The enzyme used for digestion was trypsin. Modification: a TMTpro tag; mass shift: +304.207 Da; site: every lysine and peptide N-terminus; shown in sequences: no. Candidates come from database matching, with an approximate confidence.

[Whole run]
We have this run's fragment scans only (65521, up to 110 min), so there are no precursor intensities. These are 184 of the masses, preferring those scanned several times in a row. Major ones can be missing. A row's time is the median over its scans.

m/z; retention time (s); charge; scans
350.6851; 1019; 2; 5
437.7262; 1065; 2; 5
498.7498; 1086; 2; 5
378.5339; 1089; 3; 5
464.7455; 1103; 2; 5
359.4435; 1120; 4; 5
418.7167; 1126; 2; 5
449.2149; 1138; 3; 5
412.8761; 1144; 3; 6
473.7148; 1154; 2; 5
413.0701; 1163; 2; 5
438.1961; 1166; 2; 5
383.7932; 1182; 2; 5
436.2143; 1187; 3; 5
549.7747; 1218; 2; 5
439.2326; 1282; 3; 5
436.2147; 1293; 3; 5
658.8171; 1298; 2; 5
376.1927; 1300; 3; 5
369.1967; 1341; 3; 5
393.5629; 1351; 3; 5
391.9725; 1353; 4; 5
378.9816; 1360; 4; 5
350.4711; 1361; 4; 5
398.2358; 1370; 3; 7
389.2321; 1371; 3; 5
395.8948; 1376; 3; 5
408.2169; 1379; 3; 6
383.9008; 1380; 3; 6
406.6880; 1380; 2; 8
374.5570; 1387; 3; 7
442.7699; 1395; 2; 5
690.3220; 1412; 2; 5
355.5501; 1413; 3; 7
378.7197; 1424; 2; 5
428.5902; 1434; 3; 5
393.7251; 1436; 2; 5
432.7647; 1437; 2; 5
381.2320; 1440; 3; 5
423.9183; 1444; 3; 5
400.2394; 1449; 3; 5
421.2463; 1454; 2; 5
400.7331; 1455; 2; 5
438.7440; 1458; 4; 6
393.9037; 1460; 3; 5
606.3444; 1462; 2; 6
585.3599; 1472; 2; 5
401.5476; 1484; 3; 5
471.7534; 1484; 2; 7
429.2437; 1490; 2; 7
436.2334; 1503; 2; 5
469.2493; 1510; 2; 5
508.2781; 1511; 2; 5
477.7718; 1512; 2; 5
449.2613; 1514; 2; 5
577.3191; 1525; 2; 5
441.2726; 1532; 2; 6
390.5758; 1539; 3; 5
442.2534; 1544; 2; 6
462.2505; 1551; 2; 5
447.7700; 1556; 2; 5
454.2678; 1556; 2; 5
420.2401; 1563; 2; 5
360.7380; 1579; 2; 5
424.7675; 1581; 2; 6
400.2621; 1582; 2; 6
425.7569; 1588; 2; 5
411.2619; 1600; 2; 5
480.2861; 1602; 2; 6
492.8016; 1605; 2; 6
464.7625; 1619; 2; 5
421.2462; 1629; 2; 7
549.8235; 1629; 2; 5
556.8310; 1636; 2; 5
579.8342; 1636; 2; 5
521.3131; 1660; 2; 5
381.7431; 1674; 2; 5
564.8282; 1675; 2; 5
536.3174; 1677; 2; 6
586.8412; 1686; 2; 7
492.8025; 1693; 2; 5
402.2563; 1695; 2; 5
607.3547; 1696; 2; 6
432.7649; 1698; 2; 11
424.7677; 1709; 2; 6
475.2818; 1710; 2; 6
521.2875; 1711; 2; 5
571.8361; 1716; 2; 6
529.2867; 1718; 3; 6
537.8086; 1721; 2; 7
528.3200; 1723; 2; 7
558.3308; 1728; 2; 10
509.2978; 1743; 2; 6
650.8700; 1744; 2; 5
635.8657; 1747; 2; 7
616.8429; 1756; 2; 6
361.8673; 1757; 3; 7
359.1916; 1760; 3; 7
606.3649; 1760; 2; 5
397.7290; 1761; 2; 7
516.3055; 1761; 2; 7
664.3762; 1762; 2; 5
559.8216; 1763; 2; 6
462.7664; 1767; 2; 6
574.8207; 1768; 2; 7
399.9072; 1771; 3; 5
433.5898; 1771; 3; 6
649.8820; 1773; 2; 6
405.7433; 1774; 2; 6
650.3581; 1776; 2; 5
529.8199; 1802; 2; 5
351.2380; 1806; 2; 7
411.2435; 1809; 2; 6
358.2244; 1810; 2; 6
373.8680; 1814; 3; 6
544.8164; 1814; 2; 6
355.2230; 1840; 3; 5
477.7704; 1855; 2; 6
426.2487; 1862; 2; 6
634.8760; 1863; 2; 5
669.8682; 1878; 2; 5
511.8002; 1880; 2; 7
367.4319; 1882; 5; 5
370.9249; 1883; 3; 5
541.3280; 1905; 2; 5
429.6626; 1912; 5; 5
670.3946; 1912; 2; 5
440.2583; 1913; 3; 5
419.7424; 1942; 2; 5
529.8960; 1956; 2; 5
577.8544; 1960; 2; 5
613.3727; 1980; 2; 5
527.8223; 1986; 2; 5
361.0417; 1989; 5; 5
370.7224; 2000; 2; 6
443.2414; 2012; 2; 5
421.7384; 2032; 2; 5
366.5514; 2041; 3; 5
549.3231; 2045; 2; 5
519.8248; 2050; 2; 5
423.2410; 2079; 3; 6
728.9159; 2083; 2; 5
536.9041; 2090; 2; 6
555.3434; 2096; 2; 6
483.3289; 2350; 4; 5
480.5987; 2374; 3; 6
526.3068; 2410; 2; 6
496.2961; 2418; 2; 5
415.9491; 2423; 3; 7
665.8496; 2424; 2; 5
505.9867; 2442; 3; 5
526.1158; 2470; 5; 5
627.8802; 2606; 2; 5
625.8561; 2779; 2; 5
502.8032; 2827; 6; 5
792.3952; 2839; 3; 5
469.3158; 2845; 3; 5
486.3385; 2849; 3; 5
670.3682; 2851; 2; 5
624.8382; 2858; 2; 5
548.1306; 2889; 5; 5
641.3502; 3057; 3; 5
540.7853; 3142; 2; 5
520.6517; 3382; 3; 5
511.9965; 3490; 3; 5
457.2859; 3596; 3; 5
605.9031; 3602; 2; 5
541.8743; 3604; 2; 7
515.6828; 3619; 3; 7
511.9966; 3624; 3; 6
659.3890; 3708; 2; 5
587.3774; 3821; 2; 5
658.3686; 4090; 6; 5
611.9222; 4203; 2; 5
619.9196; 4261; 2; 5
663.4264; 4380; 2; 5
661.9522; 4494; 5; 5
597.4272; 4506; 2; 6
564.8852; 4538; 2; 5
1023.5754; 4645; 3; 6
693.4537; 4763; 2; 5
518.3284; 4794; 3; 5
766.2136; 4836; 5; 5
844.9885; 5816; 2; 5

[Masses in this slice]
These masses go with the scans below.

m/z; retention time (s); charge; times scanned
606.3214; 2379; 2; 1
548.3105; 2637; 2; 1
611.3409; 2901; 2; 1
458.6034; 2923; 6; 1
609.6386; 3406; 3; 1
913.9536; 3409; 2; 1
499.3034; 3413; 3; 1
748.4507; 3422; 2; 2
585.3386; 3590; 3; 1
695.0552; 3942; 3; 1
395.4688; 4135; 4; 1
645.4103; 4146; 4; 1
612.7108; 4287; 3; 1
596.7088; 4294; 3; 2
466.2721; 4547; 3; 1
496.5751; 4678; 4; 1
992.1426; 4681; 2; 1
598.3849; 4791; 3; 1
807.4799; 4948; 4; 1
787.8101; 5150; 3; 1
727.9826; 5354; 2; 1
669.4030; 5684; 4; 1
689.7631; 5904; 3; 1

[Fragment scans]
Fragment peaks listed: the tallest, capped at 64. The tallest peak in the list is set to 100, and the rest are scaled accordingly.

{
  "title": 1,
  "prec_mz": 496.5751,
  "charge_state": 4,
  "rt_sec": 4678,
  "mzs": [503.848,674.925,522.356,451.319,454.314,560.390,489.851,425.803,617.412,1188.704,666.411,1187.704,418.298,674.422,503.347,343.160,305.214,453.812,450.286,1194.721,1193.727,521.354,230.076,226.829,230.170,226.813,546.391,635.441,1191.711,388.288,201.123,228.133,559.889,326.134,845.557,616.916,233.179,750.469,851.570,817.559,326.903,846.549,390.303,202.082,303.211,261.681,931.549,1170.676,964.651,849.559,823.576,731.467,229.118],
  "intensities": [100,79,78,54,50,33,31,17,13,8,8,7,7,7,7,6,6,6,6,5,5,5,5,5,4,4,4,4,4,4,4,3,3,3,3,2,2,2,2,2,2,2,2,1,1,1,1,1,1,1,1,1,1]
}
Marked peaks:
451.32  y1 +K
522.36  y2 +A
261.68  y2²⁺
635.44  y3 +L
750.47  y4 +D
418.30  b1 +L
425.80  b2²⁺ +K
454.31  b3²⁺ +G
503.85  b4²⁺ +V
560.39  b5²⁺ +L
617.41  b6²⁺ +N
674.93  b7²⁺ +D
731.47  b8²⁺ +L
666.41  b7-NH3²⁺
390.30  a1
201.12  int. DL-CO
202.08  int. ND-CO
228.13  int. LN
229.12  int. DL
230.08  int. ND
343.16  int. LND
305.21  intact tag
Candidate peptides:
- LKGVLNDLAK, almost certain

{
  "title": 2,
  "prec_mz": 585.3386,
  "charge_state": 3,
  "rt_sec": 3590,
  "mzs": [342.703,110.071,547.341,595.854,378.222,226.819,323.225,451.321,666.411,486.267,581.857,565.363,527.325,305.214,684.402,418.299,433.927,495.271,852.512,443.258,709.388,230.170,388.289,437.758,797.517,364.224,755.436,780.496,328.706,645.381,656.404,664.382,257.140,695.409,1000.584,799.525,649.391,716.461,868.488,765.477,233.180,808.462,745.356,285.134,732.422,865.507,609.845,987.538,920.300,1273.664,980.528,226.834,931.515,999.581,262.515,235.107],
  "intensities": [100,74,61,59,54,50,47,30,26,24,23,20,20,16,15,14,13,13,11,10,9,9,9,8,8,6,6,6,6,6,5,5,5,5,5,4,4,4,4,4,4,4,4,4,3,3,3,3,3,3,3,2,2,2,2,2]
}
Marked peaks:
451.32  y1 +K
565.36  y2 +N
666.41  y3 +T
765.48  y4 +V
852.51  y5 +S
999.58  y6 +F
418.30  b1 +L
547.34  b2 +E
684.40  b3 +H
342.70  b3²⁺
755.44  b4 +A
378.22  b4²⁺
495.27  b6²⁺ +FS
649.39  y3-NH3
486.27  b6-H2O²⁺
656.40  a3
235.11  int. FS
110.07  imm(H)
305.21  intact tag
Candidate peptides:
- LEHAFSVTNK, almost certain

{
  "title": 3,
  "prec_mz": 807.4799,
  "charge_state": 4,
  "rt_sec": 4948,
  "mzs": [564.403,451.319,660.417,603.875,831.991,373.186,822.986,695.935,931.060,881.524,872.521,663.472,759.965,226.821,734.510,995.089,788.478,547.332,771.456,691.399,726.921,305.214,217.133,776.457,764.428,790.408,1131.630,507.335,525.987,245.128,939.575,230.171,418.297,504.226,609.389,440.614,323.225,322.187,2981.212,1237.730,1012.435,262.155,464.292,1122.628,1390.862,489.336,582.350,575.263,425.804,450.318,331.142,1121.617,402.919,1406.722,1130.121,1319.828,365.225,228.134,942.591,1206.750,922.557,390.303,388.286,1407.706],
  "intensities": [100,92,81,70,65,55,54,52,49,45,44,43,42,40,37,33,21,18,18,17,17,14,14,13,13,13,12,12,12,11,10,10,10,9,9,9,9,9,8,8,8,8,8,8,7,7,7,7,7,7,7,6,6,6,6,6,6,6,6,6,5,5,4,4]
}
Marked peaks:
451.32  y1 +K
564.40  y2 +I
663.47  y3 +V
734.51  y4 +A
1237.73  y8
547.33  b4²⁺
1206.75  b5 +I
603.88  b5²⁺
1319.83  b6 +I
660.42  b6²⁺
1390.86  b7 +A
695.94  b7²⁺
759.97  b8²⁺ +Q
788.48  b9²⁺ +G
831.99  b10²⁺ +S
881.52  b11²⁺ +V
931.06  b12²⁺ +V
995.09  b13²⁺ +Q
822.99  b10-H2O²⁺
872.52  b11-H2O²⁺
217.13  int. PF-CO
228.13  int. NI
245.13  int. PF
331.14  int. QMA
373.19  int. QPF
504.23  int. PFQM
575.26  int. PFQMA
305.21  intact tag
Candidate peptides:
- KNQNIIAQGSVVQPFQMAVIK selected as M+1, almost certain

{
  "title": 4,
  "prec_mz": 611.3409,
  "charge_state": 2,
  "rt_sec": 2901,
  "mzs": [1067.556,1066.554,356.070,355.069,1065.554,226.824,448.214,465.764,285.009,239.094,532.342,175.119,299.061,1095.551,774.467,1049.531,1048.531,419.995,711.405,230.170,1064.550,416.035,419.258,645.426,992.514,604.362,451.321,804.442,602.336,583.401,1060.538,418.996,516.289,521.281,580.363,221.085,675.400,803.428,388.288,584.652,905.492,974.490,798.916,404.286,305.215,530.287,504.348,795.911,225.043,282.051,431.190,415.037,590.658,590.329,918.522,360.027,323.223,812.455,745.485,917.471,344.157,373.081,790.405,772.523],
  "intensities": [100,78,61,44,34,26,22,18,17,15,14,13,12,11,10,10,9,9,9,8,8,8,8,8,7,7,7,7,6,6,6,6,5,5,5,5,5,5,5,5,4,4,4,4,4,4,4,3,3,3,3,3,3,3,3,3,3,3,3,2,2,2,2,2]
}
Marked peaks:
175.12  y1 +R
448.21  y4 +SGE
803.43  y7 +ILQ[Deamidated]
419.26  b1 +N
532.34  b2 +I
645.43  b3 +L
774.47  b4 +Q[Deamidated]
918.52  b6 +SG
344.16  y3-NH3
431.19  y4-NH3
504.35  a2
602.34  precursor-H2O²⁺
305.22  intact tag
Candidate peptides:
- NILQ[Deamidated]SGER, more likely than not

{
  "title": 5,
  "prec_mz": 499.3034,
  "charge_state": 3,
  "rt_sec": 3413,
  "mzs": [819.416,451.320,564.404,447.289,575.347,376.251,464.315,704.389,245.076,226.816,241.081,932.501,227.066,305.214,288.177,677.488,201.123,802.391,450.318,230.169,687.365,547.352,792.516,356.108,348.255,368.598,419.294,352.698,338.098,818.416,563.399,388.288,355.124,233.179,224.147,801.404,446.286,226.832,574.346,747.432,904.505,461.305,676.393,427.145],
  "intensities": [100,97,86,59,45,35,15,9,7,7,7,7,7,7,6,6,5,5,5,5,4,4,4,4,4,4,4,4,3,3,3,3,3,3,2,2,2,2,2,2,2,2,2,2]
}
Marked peaks:
451.32  y1 +K
564.40  y2 +L
677.49  y3 +I
792.52  y4 +D
376.25  b1 +A
447.29  b2 +A
575.35  b3 +Q
704.39  b4 +E
819.42  b5 +D
932.50  b6 +I
687.37  b4-NH3
801.40  b5-H2O
802.39  b5-NH3
348.26  a1
419.29  a2
547.35  a3
676.39  a4
904.51  a6
227.07  int. ED-H2O
245.08  int. ED
305.21  intact tag
Candidate peptides:
- AAQEDILK, almost certain

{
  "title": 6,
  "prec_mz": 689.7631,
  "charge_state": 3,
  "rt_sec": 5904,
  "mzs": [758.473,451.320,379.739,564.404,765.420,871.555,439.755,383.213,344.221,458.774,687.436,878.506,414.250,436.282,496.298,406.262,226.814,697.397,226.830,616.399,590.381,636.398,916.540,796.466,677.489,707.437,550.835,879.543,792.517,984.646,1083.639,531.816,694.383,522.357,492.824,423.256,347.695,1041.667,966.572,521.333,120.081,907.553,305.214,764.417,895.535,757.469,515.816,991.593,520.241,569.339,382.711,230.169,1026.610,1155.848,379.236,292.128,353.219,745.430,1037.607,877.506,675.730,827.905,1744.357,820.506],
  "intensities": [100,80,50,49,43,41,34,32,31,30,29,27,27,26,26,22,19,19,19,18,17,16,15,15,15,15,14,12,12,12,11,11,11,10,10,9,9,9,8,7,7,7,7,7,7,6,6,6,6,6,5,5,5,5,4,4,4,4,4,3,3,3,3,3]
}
Marked peaks:
451.32  y1 +K
564.40  y2 +L
677.49  y3 +L
792.52  y4 +D
879.54  y5 +S
1026.61  y6 +F
1083.64  y7 +G
406.26  b1 +T
616.40  b3 +PL
687.44  b4 +A
758.47  b5 +A
871.56  b6 +I
984.65  b7 +I
1041.67  b8 +G
292.13  int. GFS
353.22  int. PLAA
120.08  imm(F)
305.21  intact tag
Candidate peptides:
- TPLAAIIGFSDLLK, almost certain

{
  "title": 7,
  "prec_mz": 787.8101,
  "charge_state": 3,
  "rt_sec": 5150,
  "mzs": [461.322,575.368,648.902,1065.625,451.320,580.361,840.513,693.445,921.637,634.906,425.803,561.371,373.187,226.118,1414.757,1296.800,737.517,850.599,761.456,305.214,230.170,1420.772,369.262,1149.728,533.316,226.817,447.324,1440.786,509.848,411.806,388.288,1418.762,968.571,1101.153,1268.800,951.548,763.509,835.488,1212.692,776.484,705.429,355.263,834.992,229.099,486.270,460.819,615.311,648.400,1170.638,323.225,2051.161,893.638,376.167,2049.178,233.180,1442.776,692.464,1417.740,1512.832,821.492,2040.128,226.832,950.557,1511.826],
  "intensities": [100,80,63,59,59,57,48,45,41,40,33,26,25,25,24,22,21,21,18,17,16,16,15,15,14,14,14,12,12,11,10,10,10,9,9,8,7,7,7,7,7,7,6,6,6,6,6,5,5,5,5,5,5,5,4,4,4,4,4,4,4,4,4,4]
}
Marked peaks:
451.32  y1 +K
580.36  y2 +E
693.45  y3 +L
840.51  y4 +F
968.57  y5 +Q
1065.63  y6 +P
533.32  y6²⁺
1212.69  y7 +F
1440.79  y9 +PM
1511.83  y10 +A
737.52  b1 +K
369.26  b1²⁺
850.60  b2 +L
425.80  b2²⁺
921.64  b3 +A
461.32  b3²⁺
509.85  b4²⁺ +P
1149.73  b5 +M
575.37  b5²⁺
1296.80  b6 +F
648.90  b6²⁺
761.46  b8²⁺ +PQ
834.99  b9²⁺ +F
950.56  y5-H2O
951.55  y5-NH3
893.64  a3
1268.80  a6
226.12  int. PQ
229.10  int. PM
373.19  int. FPQ
376.17  int. PMF
486.27  int. PQFL
615.31  int. PQFLE
305.21  intact tag
835.49  b9²⁺ iso1
1512.83  y10 iso1
Candidate peptides:
- KLAPMFPQFLEK, almost certain

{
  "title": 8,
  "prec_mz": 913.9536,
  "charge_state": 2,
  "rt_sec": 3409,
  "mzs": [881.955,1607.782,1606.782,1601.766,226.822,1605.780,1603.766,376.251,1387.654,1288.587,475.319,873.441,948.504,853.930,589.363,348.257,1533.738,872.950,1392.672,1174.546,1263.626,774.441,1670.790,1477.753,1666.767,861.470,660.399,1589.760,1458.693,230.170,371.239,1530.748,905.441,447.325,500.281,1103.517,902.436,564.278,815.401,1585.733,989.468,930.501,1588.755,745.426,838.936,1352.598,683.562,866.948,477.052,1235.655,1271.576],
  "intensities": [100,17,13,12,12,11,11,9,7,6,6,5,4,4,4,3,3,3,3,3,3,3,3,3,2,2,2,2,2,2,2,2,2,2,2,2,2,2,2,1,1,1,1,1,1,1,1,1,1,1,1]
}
Marked peaks:
564.28  y4
1352.60  y11
376.25  b1 +A
475.32  b2 +V
589.36  b3 +N
660.40  b4 +A
774.44  b5 +N
861.47  b6 +S
948.50  b7 +S
1263.63  b9 +WE
1392.67  b10 +E
371.24  y3-CH4SO
500.28  y4-CH4SO
815.40  y6-CH4SO
902.44  y7-CH4SO
989.47  y8-CH4SO
1103.52  y9-CH4SO
1174.55  y10-CH4SO
1288.59  y11-CH4SO
1387.65  y12-CH4SO
930.50  b7-H2O
348.26  a1
447.33  a2
881.96  precursor-CH4SO²⁺
905.44  precursor-NH3²⁺
Candidate peptides:
- AVNANSSWEEIM[Oxidation]R, almost certain

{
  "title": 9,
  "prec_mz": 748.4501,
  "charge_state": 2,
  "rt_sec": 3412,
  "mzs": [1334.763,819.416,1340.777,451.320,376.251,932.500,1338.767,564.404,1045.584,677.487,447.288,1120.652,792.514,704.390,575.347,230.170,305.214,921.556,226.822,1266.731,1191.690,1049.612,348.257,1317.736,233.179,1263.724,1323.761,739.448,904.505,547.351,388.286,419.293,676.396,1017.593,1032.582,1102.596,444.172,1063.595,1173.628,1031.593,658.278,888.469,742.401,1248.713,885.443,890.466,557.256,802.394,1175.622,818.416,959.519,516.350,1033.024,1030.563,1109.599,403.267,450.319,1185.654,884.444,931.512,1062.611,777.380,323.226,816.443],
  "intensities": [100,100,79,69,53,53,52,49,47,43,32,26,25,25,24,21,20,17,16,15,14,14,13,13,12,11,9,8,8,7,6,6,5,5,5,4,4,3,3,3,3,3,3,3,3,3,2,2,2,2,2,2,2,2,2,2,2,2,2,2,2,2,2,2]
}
The same neutral mass as scan 5, at another charge and at about the same time. Recurring here: that scan's b3, b4, b5, b6, y1, y2, y3 and y4.
Marked peaks:
451.32  y1 +K
564.40  y2 +L
677.49  y3 +I
792.51  y4 +D
921.56  y5 +E
1049.61  y6 +Q
1120.65  y7 +A
376.25  b1 +A
447.29  b2 +A
575.35  b3 +Q
704.39  b4 +E
819.42  b5 +D
932.50  b6 +I
1045.58  b7 +L
1032.58  y6-NH3
802.39  b5-NH3
348.26  a1
419.29  a2
547.35  a3
676.40  a4
904.51  a6
1017.59  a7
739.45  precursor-H2O²⁺
444.17  int. AQED
305.21  intact tag
Candidate peptides:
- AAQEDILK, almost certain

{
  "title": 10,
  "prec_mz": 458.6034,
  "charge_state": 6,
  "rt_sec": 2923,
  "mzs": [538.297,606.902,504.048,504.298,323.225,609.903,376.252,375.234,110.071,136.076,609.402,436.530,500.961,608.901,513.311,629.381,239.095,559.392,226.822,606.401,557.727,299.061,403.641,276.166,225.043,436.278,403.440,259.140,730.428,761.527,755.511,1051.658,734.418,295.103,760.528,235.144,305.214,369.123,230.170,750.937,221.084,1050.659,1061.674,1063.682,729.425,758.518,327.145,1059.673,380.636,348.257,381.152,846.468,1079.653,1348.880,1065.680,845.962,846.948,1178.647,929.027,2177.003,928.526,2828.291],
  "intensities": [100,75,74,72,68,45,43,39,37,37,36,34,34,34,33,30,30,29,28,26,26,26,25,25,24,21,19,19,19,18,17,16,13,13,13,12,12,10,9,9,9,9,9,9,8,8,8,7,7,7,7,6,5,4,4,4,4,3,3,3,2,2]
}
Marked peaks: no ion series assigned
Candidate peptides: no reliable match

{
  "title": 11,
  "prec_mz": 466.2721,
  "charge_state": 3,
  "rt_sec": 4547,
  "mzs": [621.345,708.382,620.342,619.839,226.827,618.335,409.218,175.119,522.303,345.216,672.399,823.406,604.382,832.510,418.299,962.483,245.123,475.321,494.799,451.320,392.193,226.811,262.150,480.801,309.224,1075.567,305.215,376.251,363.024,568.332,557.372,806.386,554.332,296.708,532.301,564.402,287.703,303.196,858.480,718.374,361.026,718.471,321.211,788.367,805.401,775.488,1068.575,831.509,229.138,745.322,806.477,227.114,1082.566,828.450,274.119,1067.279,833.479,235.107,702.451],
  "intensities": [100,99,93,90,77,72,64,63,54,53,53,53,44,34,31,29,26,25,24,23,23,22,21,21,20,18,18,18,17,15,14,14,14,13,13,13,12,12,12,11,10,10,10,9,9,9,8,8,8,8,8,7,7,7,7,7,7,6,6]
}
Marked peaks:
175.12  y1 +R
262.15  y2 +S
409.22  y3 +F
522.30  y4 +L
708.38  y5 +W
823.41  y6 +D
418.30  b1 +L
287.70  b2²⁺ +R
345.22  b3²⁺ +D
494.80  b5²⁺ +WL
568.33  b6²⁺ +F
245.12  y2-NH3
392.19  y3-NH3
805.40  y6-H2O
806.39  y6-NH3
962.48  y7-NH3
557.37  b2-NH3
672.40  b3-NH3
858.48  b4-NH3
235.11  int. FS
305.22  intact tag
Candidate peptides:
- LRDWLFSR, almost certain

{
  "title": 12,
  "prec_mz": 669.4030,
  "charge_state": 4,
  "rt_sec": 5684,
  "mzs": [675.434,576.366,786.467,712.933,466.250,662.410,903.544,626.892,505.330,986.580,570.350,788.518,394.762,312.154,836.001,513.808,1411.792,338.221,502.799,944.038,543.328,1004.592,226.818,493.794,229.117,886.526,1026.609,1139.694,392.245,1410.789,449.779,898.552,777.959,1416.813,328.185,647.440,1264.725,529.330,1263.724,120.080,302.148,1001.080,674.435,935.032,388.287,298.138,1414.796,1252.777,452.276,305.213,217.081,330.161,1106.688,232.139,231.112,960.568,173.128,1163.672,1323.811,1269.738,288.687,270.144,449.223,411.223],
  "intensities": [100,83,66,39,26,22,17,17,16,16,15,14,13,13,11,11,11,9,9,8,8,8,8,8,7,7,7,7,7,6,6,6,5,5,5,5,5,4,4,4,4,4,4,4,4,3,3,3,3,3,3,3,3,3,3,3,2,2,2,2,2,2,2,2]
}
Marked peaks:
232.14  y2 +GR
466.25  y4 +PH
898.55  y5 +K
449.78  y5²⁺
1026.61  y6 +Q
513.81  y6²⁺
1139.69  y7 +L
570.35  y7²⁺
1252.78  y8 +L
626.89  y8²⁺
1323.81  y9 +A
662.41  y9²⁺
712.93  y10²⁺ +T
786.47  y11²⁺ +F
836.00  y12²⁺ +V
886.53  y13²⁺ +T
944.04  y14²⁺ +D
392.25  b1 +S
505.33  b2 +L
576.37  b3 +A
675.43  b4 +V
788.52  b5 +L
903.54  b6 +D
1004.59  b7 +T
449.22  y4-NH3
777.96  y11-NH3²⁺
935.03  y14-H2O²⁺
986.58  b7-H2O
647.44  a4
217.08  int. DT
229.12  int. LD
328.19  int. VLD
120.08  imm(F)
305.21  intact tag
Candidate peptides:
- SLAVLDTVFTALLQKPHGR, almost certain

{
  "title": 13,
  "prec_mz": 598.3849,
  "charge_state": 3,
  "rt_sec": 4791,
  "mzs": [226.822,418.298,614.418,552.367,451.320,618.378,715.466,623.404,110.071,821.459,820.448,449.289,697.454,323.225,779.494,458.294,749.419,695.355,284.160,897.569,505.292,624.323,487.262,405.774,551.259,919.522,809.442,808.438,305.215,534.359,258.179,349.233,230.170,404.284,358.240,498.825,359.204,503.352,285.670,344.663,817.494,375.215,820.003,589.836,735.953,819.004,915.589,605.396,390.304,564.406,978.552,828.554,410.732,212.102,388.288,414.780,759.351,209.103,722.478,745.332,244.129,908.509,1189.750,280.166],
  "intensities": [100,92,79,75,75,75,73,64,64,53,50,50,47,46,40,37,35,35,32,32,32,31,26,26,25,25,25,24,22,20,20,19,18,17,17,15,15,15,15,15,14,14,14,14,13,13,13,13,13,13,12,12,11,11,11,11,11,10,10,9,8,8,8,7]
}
Marked peaks:
451.32  y1 +K
552.37  y2 +T
623.40  y3 +A
722.48  y4 +V
779.49  y5 +G
418.30  b1 +I
614.42  b3 +PV
715.47  b4 +T
828.55  b5 +I
915.59  b6 +S
534.36  y2-H2O
605.40  y3-H2O
697.45  b4-H2O
897.57  b6-H2O
390.30  a1
244.13  int. SVG
305.22  intact tag
Candidate peptides:
- IPVTISVGVATK, almost certain
Looks chimeric with: AELMAVLAHAGM[Oxidation]TR [z=3] - b2 505.29, y5 551.26, b3 618.38, b4 749.42, y7 759.35, b6 919.52

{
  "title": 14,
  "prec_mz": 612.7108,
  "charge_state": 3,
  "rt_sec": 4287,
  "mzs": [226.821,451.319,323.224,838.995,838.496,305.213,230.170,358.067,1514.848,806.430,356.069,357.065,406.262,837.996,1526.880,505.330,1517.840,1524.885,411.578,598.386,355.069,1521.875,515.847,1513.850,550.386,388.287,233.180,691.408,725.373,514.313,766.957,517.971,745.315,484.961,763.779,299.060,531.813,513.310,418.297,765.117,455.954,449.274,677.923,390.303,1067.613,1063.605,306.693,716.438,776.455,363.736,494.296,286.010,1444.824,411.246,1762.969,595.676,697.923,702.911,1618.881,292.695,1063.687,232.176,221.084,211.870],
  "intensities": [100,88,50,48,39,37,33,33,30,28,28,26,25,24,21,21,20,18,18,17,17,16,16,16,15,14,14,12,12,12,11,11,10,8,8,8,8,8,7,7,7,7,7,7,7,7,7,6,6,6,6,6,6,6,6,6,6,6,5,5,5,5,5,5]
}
Marked peaks:
451.32  y1 +K
598.39  y2 +F
515.85  y3²⁺ +K
406.26  b1 +T
505.33  b2 +V
691.41  b3 +W
806.43  b4 +D
305.21  intact tag
Candidate peptides:
- TVWDKFK, highly likely

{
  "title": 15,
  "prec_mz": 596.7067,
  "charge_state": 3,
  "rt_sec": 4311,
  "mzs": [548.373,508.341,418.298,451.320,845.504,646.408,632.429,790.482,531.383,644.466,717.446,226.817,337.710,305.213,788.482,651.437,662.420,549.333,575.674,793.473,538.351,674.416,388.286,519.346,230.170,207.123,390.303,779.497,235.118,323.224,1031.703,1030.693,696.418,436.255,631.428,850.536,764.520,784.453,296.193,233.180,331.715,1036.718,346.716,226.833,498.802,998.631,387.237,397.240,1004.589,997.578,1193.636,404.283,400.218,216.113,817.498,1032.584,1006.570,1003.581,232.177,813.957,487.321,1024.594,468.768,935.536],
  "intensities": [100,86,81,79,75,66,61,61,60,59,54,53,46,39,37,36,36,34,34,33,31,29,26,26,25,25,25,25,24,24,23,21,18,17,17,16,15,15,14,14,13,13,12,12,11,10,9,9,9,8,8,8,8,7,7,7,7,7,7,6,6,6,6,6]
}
Marked peaks:
451.32  y1 +K
538.35  y2 +S
651.44  y3 +L
764.52  y4 +I
998.63  y6 +PH
436.26  b1 +M
662.42  b3 +II
790.48  b4 +Q
1024.59  b6 +PH
305.21  intact tag
Candidate peptides:
- MIIQPHILSK, almost certain
Looks chimeric with: TLIFAM[Oxidation]PGSTK [z=3] - b2 519.35, b3 632.43, y4 696.42, b4 779.50, y5 793.47, b5 850.54

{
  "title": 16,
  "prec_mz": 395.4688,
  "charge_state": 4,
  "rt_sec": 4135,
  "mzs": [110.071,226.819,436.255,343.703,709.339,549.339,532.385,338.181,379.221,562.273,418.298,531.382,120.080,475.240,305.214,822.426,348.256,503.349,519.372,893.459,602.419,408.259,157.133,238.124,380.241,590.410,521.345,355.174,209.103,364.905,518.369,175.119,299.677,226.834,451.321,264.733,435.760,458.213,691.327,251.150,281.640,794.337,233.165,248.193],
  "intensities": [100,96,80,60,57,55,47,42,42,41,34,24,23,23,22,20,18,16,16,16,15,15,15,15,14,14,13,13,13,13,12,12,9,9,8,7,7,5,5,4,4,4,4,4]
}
Marked peaks:
175.12  y1 +R
338.18  y2 +Y
475.24  y3 +H
238.12  y3²⁺
562.27  y4 +S
281.64  y4²⁺
709.34  y5 +F
355.17  y5²⁺
822.43  y6 +L
893.46  y7 +A
436.26  b1 +M
549.34  b2 +L
343.70  b3²⁺ +H
379.22  b4²⁺ +A
435.76  b5²⁺ +L
458.21  y3-NH3
691.33  y5-H2O
408.26  a1
521.35  a2
209.10  int. HA
251.15  int. LH
110.07  imm(H)
120.08  imm(F)
305.21  intact tag
Candidate peptides:
- MLHALFSHYR, almost certain

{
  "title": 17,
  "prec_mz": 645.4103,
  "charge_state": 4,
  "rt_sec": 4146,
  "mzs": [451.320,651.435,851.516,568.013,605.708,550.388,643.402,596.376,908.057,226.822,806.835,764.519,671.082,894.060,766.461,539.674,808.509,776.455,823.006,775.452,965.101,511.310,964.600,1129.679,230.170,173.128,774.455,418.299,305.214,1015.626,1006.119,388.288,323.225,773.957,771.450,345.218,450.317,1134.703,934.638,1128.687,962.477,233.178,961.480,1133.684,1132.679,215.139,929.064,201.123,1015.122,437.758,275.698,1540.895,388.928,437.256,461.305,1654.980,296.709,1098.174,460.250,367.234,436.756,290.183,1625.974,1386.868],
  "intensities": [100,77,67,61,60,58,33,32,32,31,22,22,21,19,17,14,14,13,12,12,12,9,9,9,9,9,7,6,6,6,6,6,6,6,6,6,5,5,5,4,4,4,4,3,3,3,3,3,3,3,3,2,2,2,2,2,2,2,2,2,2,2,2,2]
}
Marked peaks:
451.32  y1 +K
550.39  y2 +V
275.70  y2²⁺
651.44  y3 +T
764.52  y4 +L
1386.87  y11
418.30  b1 +L
345.22  b3²⁺ +RD
766.46  b9²⁺
511.31  b9³⁺
823.01  b10²⁺ +I
851.52  b11²⁺ +G
568.01  b11³⁺
908.06  b12²⁺ +L
605.71  b12³⁺
964.60  b13²⁺ +L
643.40  b13³⁺
1015.12  b14²⁺ +T
1006.12  b14-H2O²⁺
173.13  int. TV-CO
201.12  int. TV
215.14  int. LT
305.21  intact tag
965.10  b13²⁺ iso1
1015.63  b14²⁺ iso1
Candidate peptides:
- LRDAKPQGGIGLLTVK, almost certain

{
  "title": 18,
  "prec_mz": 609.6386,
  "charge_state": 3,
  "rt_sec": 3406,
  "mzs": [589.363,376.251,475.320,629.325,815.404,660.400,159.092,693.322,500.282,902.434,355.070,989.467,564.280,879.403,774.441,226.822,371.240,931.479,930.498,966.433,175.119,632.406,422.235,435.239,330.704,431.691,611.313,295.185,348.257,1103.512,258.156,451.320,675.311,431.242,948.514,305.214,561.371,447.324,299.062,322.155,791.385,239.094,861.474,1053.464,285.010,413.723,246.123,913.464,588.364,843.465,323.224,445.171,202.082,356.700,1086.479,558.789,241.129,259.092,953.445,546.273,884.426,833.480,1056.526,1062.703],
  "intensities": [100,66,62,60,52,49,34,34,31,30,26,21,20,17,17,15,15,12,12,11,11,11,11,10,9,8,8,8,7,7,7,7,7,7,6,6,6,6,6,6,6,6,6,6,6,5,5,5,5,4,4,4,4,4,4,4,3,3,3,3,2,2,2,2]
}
The same neutral mass as scan 8, in a different charge state and at about the same time. Shared peaks include that scan's b1, b2, b3, b4, b5, b6, b7 and y4.
Marked peaks:
175.12  y1 +R
322.16  y2 +M[Oxidation]
435.24  y3 +I
564.28  y4 +E
693.32  y5 +E
879.40  y6 +W
966.43  y7 +S
1053.46  y8 +S
376.25  b1 +A
475.32  b2 +V
589.36  b3 +N
660.40  b4 +A
774.44  b5 +N
861.47  b6 +S
948.51  b7 +S
258.16  y2-CH4SO
371.24  y3-CH4SO
500.28  y4-CH4SO
546.27  y4-H2O
629.33  y5-CH4SO
675.31  y5-H2O
815.40  y6-CH4SO
431.69  y6-NH3²⁺
902.43  y7-CH4SO
989.47  y8-CH4SO
1103.51  y9-CH4SO
843.47  b6-H2O
930.50  b7-H2O
931.48  b7-NH3
348.26  a1
447.32  a2
561.37  a3
632.41  a4
833.48  a6
202.08  int. NS
259.09  int. EE
445.17  int. WEE
159.09  imm(W)
305.21  intact tag
Candidate peptides:
- AVNANSSWEEIM[Oxidation]R, almost certain

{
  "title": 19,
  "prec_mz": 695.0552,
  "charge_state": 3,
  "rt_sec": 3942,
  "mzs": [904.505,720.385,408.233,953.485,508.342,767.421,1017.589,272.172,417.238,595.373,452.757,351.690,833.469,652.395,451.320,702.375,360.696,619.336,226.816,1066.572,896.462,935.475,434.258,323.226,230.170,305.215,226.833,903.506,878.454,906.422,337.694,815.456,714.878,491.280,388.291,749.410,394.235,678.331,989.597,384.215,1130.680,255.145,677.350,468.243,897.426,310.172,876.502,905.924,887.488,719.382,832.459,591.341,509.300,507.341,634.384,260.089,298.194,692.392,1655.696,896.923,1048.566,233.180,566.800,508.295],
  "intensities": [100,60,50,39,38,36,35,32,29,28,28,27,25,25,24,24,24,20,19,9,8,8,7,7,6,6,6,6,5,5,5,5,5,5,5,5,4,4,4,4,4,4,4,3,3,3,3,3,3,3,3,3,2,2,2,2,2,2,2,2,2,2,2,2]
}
Marked peaks: no ion series assigned
Candidate peptides: unknown

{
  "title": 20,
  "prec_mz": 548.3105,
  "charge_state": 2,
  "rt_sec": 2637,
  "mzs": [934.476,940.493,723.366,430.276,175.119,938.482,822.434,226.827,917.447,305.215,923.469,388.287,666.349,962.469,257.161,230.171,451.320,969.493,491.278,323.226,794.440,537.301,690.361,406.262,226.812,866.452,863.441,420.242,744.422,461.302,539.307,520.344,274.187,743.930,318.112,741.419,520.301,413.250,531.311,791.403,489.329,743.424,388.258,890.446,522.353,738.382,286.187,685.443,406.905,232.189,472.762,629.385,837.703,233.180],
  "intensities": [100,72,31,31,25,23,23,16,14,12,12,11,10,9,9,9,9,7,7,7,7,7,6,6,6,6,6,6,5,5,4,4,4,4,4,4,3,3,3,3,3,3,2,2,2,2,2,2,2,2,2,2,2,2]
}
Marked peaks:
175.12  y1 +R
274.19  y2 +V
430.28  y4 +GV
690.36  y6 +ME
406.26  b1 +T
537.30  b2 +M
666.35  b3 +E
723.37  b4 +G
822.43  b5 +V
257.16  y2-NH3
413.25  y4-NH3
794.44  a5
539.31  precursor-H2O²⁺
318.11  int. MEG
305.22  intact tag
Candidate peptides:
- TMEGVVR, almost certain

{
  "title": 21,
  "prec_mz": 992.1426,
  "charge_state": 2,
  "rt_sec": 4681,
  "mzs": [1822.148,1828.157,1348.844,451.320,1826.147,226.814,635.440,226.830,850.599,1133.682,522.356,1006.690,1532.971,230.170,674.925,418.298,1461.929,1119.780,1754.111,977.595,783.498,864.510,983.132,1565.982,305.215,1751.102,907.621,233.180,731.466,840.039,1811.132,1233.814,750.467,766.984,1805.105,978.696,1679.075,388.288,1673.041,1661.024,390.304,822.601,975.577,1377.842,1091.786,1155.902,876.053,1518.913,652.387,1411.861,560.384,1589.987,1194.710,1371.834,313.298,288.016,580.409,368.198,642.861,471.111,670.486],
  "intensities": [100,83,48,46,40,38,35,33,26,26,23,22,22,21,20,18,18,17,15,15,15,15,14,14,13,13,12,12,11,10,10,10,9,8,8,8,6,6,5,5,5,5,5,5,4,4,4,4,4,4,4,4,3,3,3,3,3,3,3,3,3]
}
The same neutral mass as scan 1, in a different charge state and at about the same time. Shared peaks include that scan's b1, b5²⁺, b7²⁺, b8²⁺, y1, y2, y3 and y4.
Marked peaks:
451.32  y1 +K
522.36  y2 +A
635.44  y3 +L
750.47  y4 +D
864.51  y5 +N
977.60  y6 +L
1133.68  y8 +GV
1565.98  y9 +K
783.50  y9²⁺
418.30  b1 +L
850.60  b2 +K
907.62  b3 +G
1006.69  b4 +V
1119.78  b5 +L
560.38  b5²⁺
1233.81  b6 +N
1348.84  b7 +D
674.93  b7²⁺
1461.93  b8 +L
731.47  b8²⁺
1532.97  b9 +A
766.98  b9²⁺
390.30  a1
822.60  a2
978.70  a4
983.13  precursor-H2O²⁺
305.22  intact tag
Candidate peptides:
- LKGVLNDLAK, almost certain

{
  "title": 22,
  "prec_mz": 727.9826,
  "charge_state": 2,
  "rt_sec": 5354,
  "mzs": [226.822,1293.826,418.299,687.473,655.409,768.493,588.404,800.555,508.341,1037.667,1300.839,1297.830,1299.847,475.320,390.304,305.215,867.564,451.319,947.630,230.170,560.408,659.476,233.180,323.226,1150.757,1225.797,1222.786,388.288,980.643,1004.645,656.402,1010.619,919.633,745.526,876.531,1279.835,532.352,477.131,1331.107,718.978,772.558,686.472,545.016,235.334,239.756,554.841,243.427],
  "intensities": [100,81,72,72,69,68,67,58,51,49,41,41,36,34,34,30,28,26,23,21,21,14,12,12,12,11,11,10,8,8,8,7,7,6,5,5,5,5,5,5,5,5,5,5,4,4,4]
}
Marked peaks:
451.32  y1 +K
508.34  y2 +G
655.41  y3 +F
768.49  y4 +L
867.56  y5 +V
980.64  y6 +L
1037.67  y7 +G
418.30  b1 +I
475.32  b2 +G
588.40  b3 +L
687.47  b4 +V
800.56  b5 +L
947.63  b6 +F
1004.65  b7 +G
390.30  a1
560.41  a3
659.48  a4
772.56  a5
919.63  a6
718.98  precursor-H2O²⁺
305.22  intact tag
Candidate peptides:
- IGLVLFGK, almost certain

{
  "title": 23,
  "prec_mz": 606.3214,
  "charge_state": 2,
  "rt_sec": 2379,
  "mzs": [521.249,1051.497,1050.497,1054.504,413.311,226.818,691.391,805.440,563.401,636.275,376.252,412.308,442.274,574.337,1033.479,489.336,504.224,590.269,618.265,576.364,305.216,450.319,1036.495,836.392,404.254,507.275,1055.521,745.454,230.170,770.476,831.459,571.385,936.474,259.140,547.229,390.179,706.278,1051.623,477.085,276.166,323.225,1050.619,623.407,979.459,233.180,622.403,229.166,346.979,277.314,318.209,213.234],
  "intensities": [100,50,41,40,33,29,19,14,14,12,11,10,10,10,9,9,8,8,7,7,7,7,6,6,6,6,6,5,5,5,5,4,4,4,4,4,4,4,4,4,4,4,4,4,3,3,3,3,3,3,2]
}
Marked peaks:
276.17  y2 +TR
521.25  y4 +NM
636.28  y5 +N[Deamidated]
836.39  y7 +LS
376.25  b1 +A
489.34  b2 +L
576.36  b3 +S
691.39  b4 +N[Deamidated]
805.44  b5 +N
936.47  b6 +M
259.14  y2-NH3
390.18  y3-NH3
504.22  y4-NH3
618.27  y5-H2O
706.28  y6-NH3
305.22  intact tag
Candidate peptides:
- ALSN[Deamidated]NMTR, almost certain

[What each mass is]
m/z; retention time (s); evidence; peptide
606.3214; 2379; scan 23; ALSN[Deamidated]NMTR
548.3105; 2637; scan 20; TMEGVVR
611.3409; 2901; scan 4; NILQ[Deamidated]SGER (uncertain)
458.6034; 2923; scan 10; unlabelled
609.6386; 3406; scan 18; AVNANSSWEEIM[Oxidation]R
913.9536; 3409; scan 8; AVNANSSWEEIM[Oxidation]R
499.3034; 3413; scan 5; AAQEDILK
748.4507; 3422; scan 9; AAQEDILK
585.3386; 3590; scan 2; LEHAFSVTNK
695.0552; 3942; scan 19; unlabelled
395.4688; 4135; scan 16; MLHALFSHYR
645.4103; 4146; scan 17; LRDAKPQGGIGLLTVK
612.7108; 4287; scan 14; TVWDKFK
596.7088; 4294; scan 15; MIIQPHILSK
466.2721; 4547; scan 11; LRDWLFSR
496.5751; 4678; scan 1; LKGVLNDLAK
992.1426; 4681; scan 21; LKGVLNDLAK
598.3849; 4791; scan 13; IPVTISVGVATK
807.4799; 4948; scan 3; KNQNIIAQGSVVQPFQMAVIK selected as M+1
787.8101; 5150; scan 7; KLAPMFPQFLEK
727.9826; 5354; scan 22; IGLVLFGK
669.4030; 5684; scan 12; SLAVLDTVFTALLQKPHGR
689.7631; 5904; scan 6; TPLAAIIGFSDLLK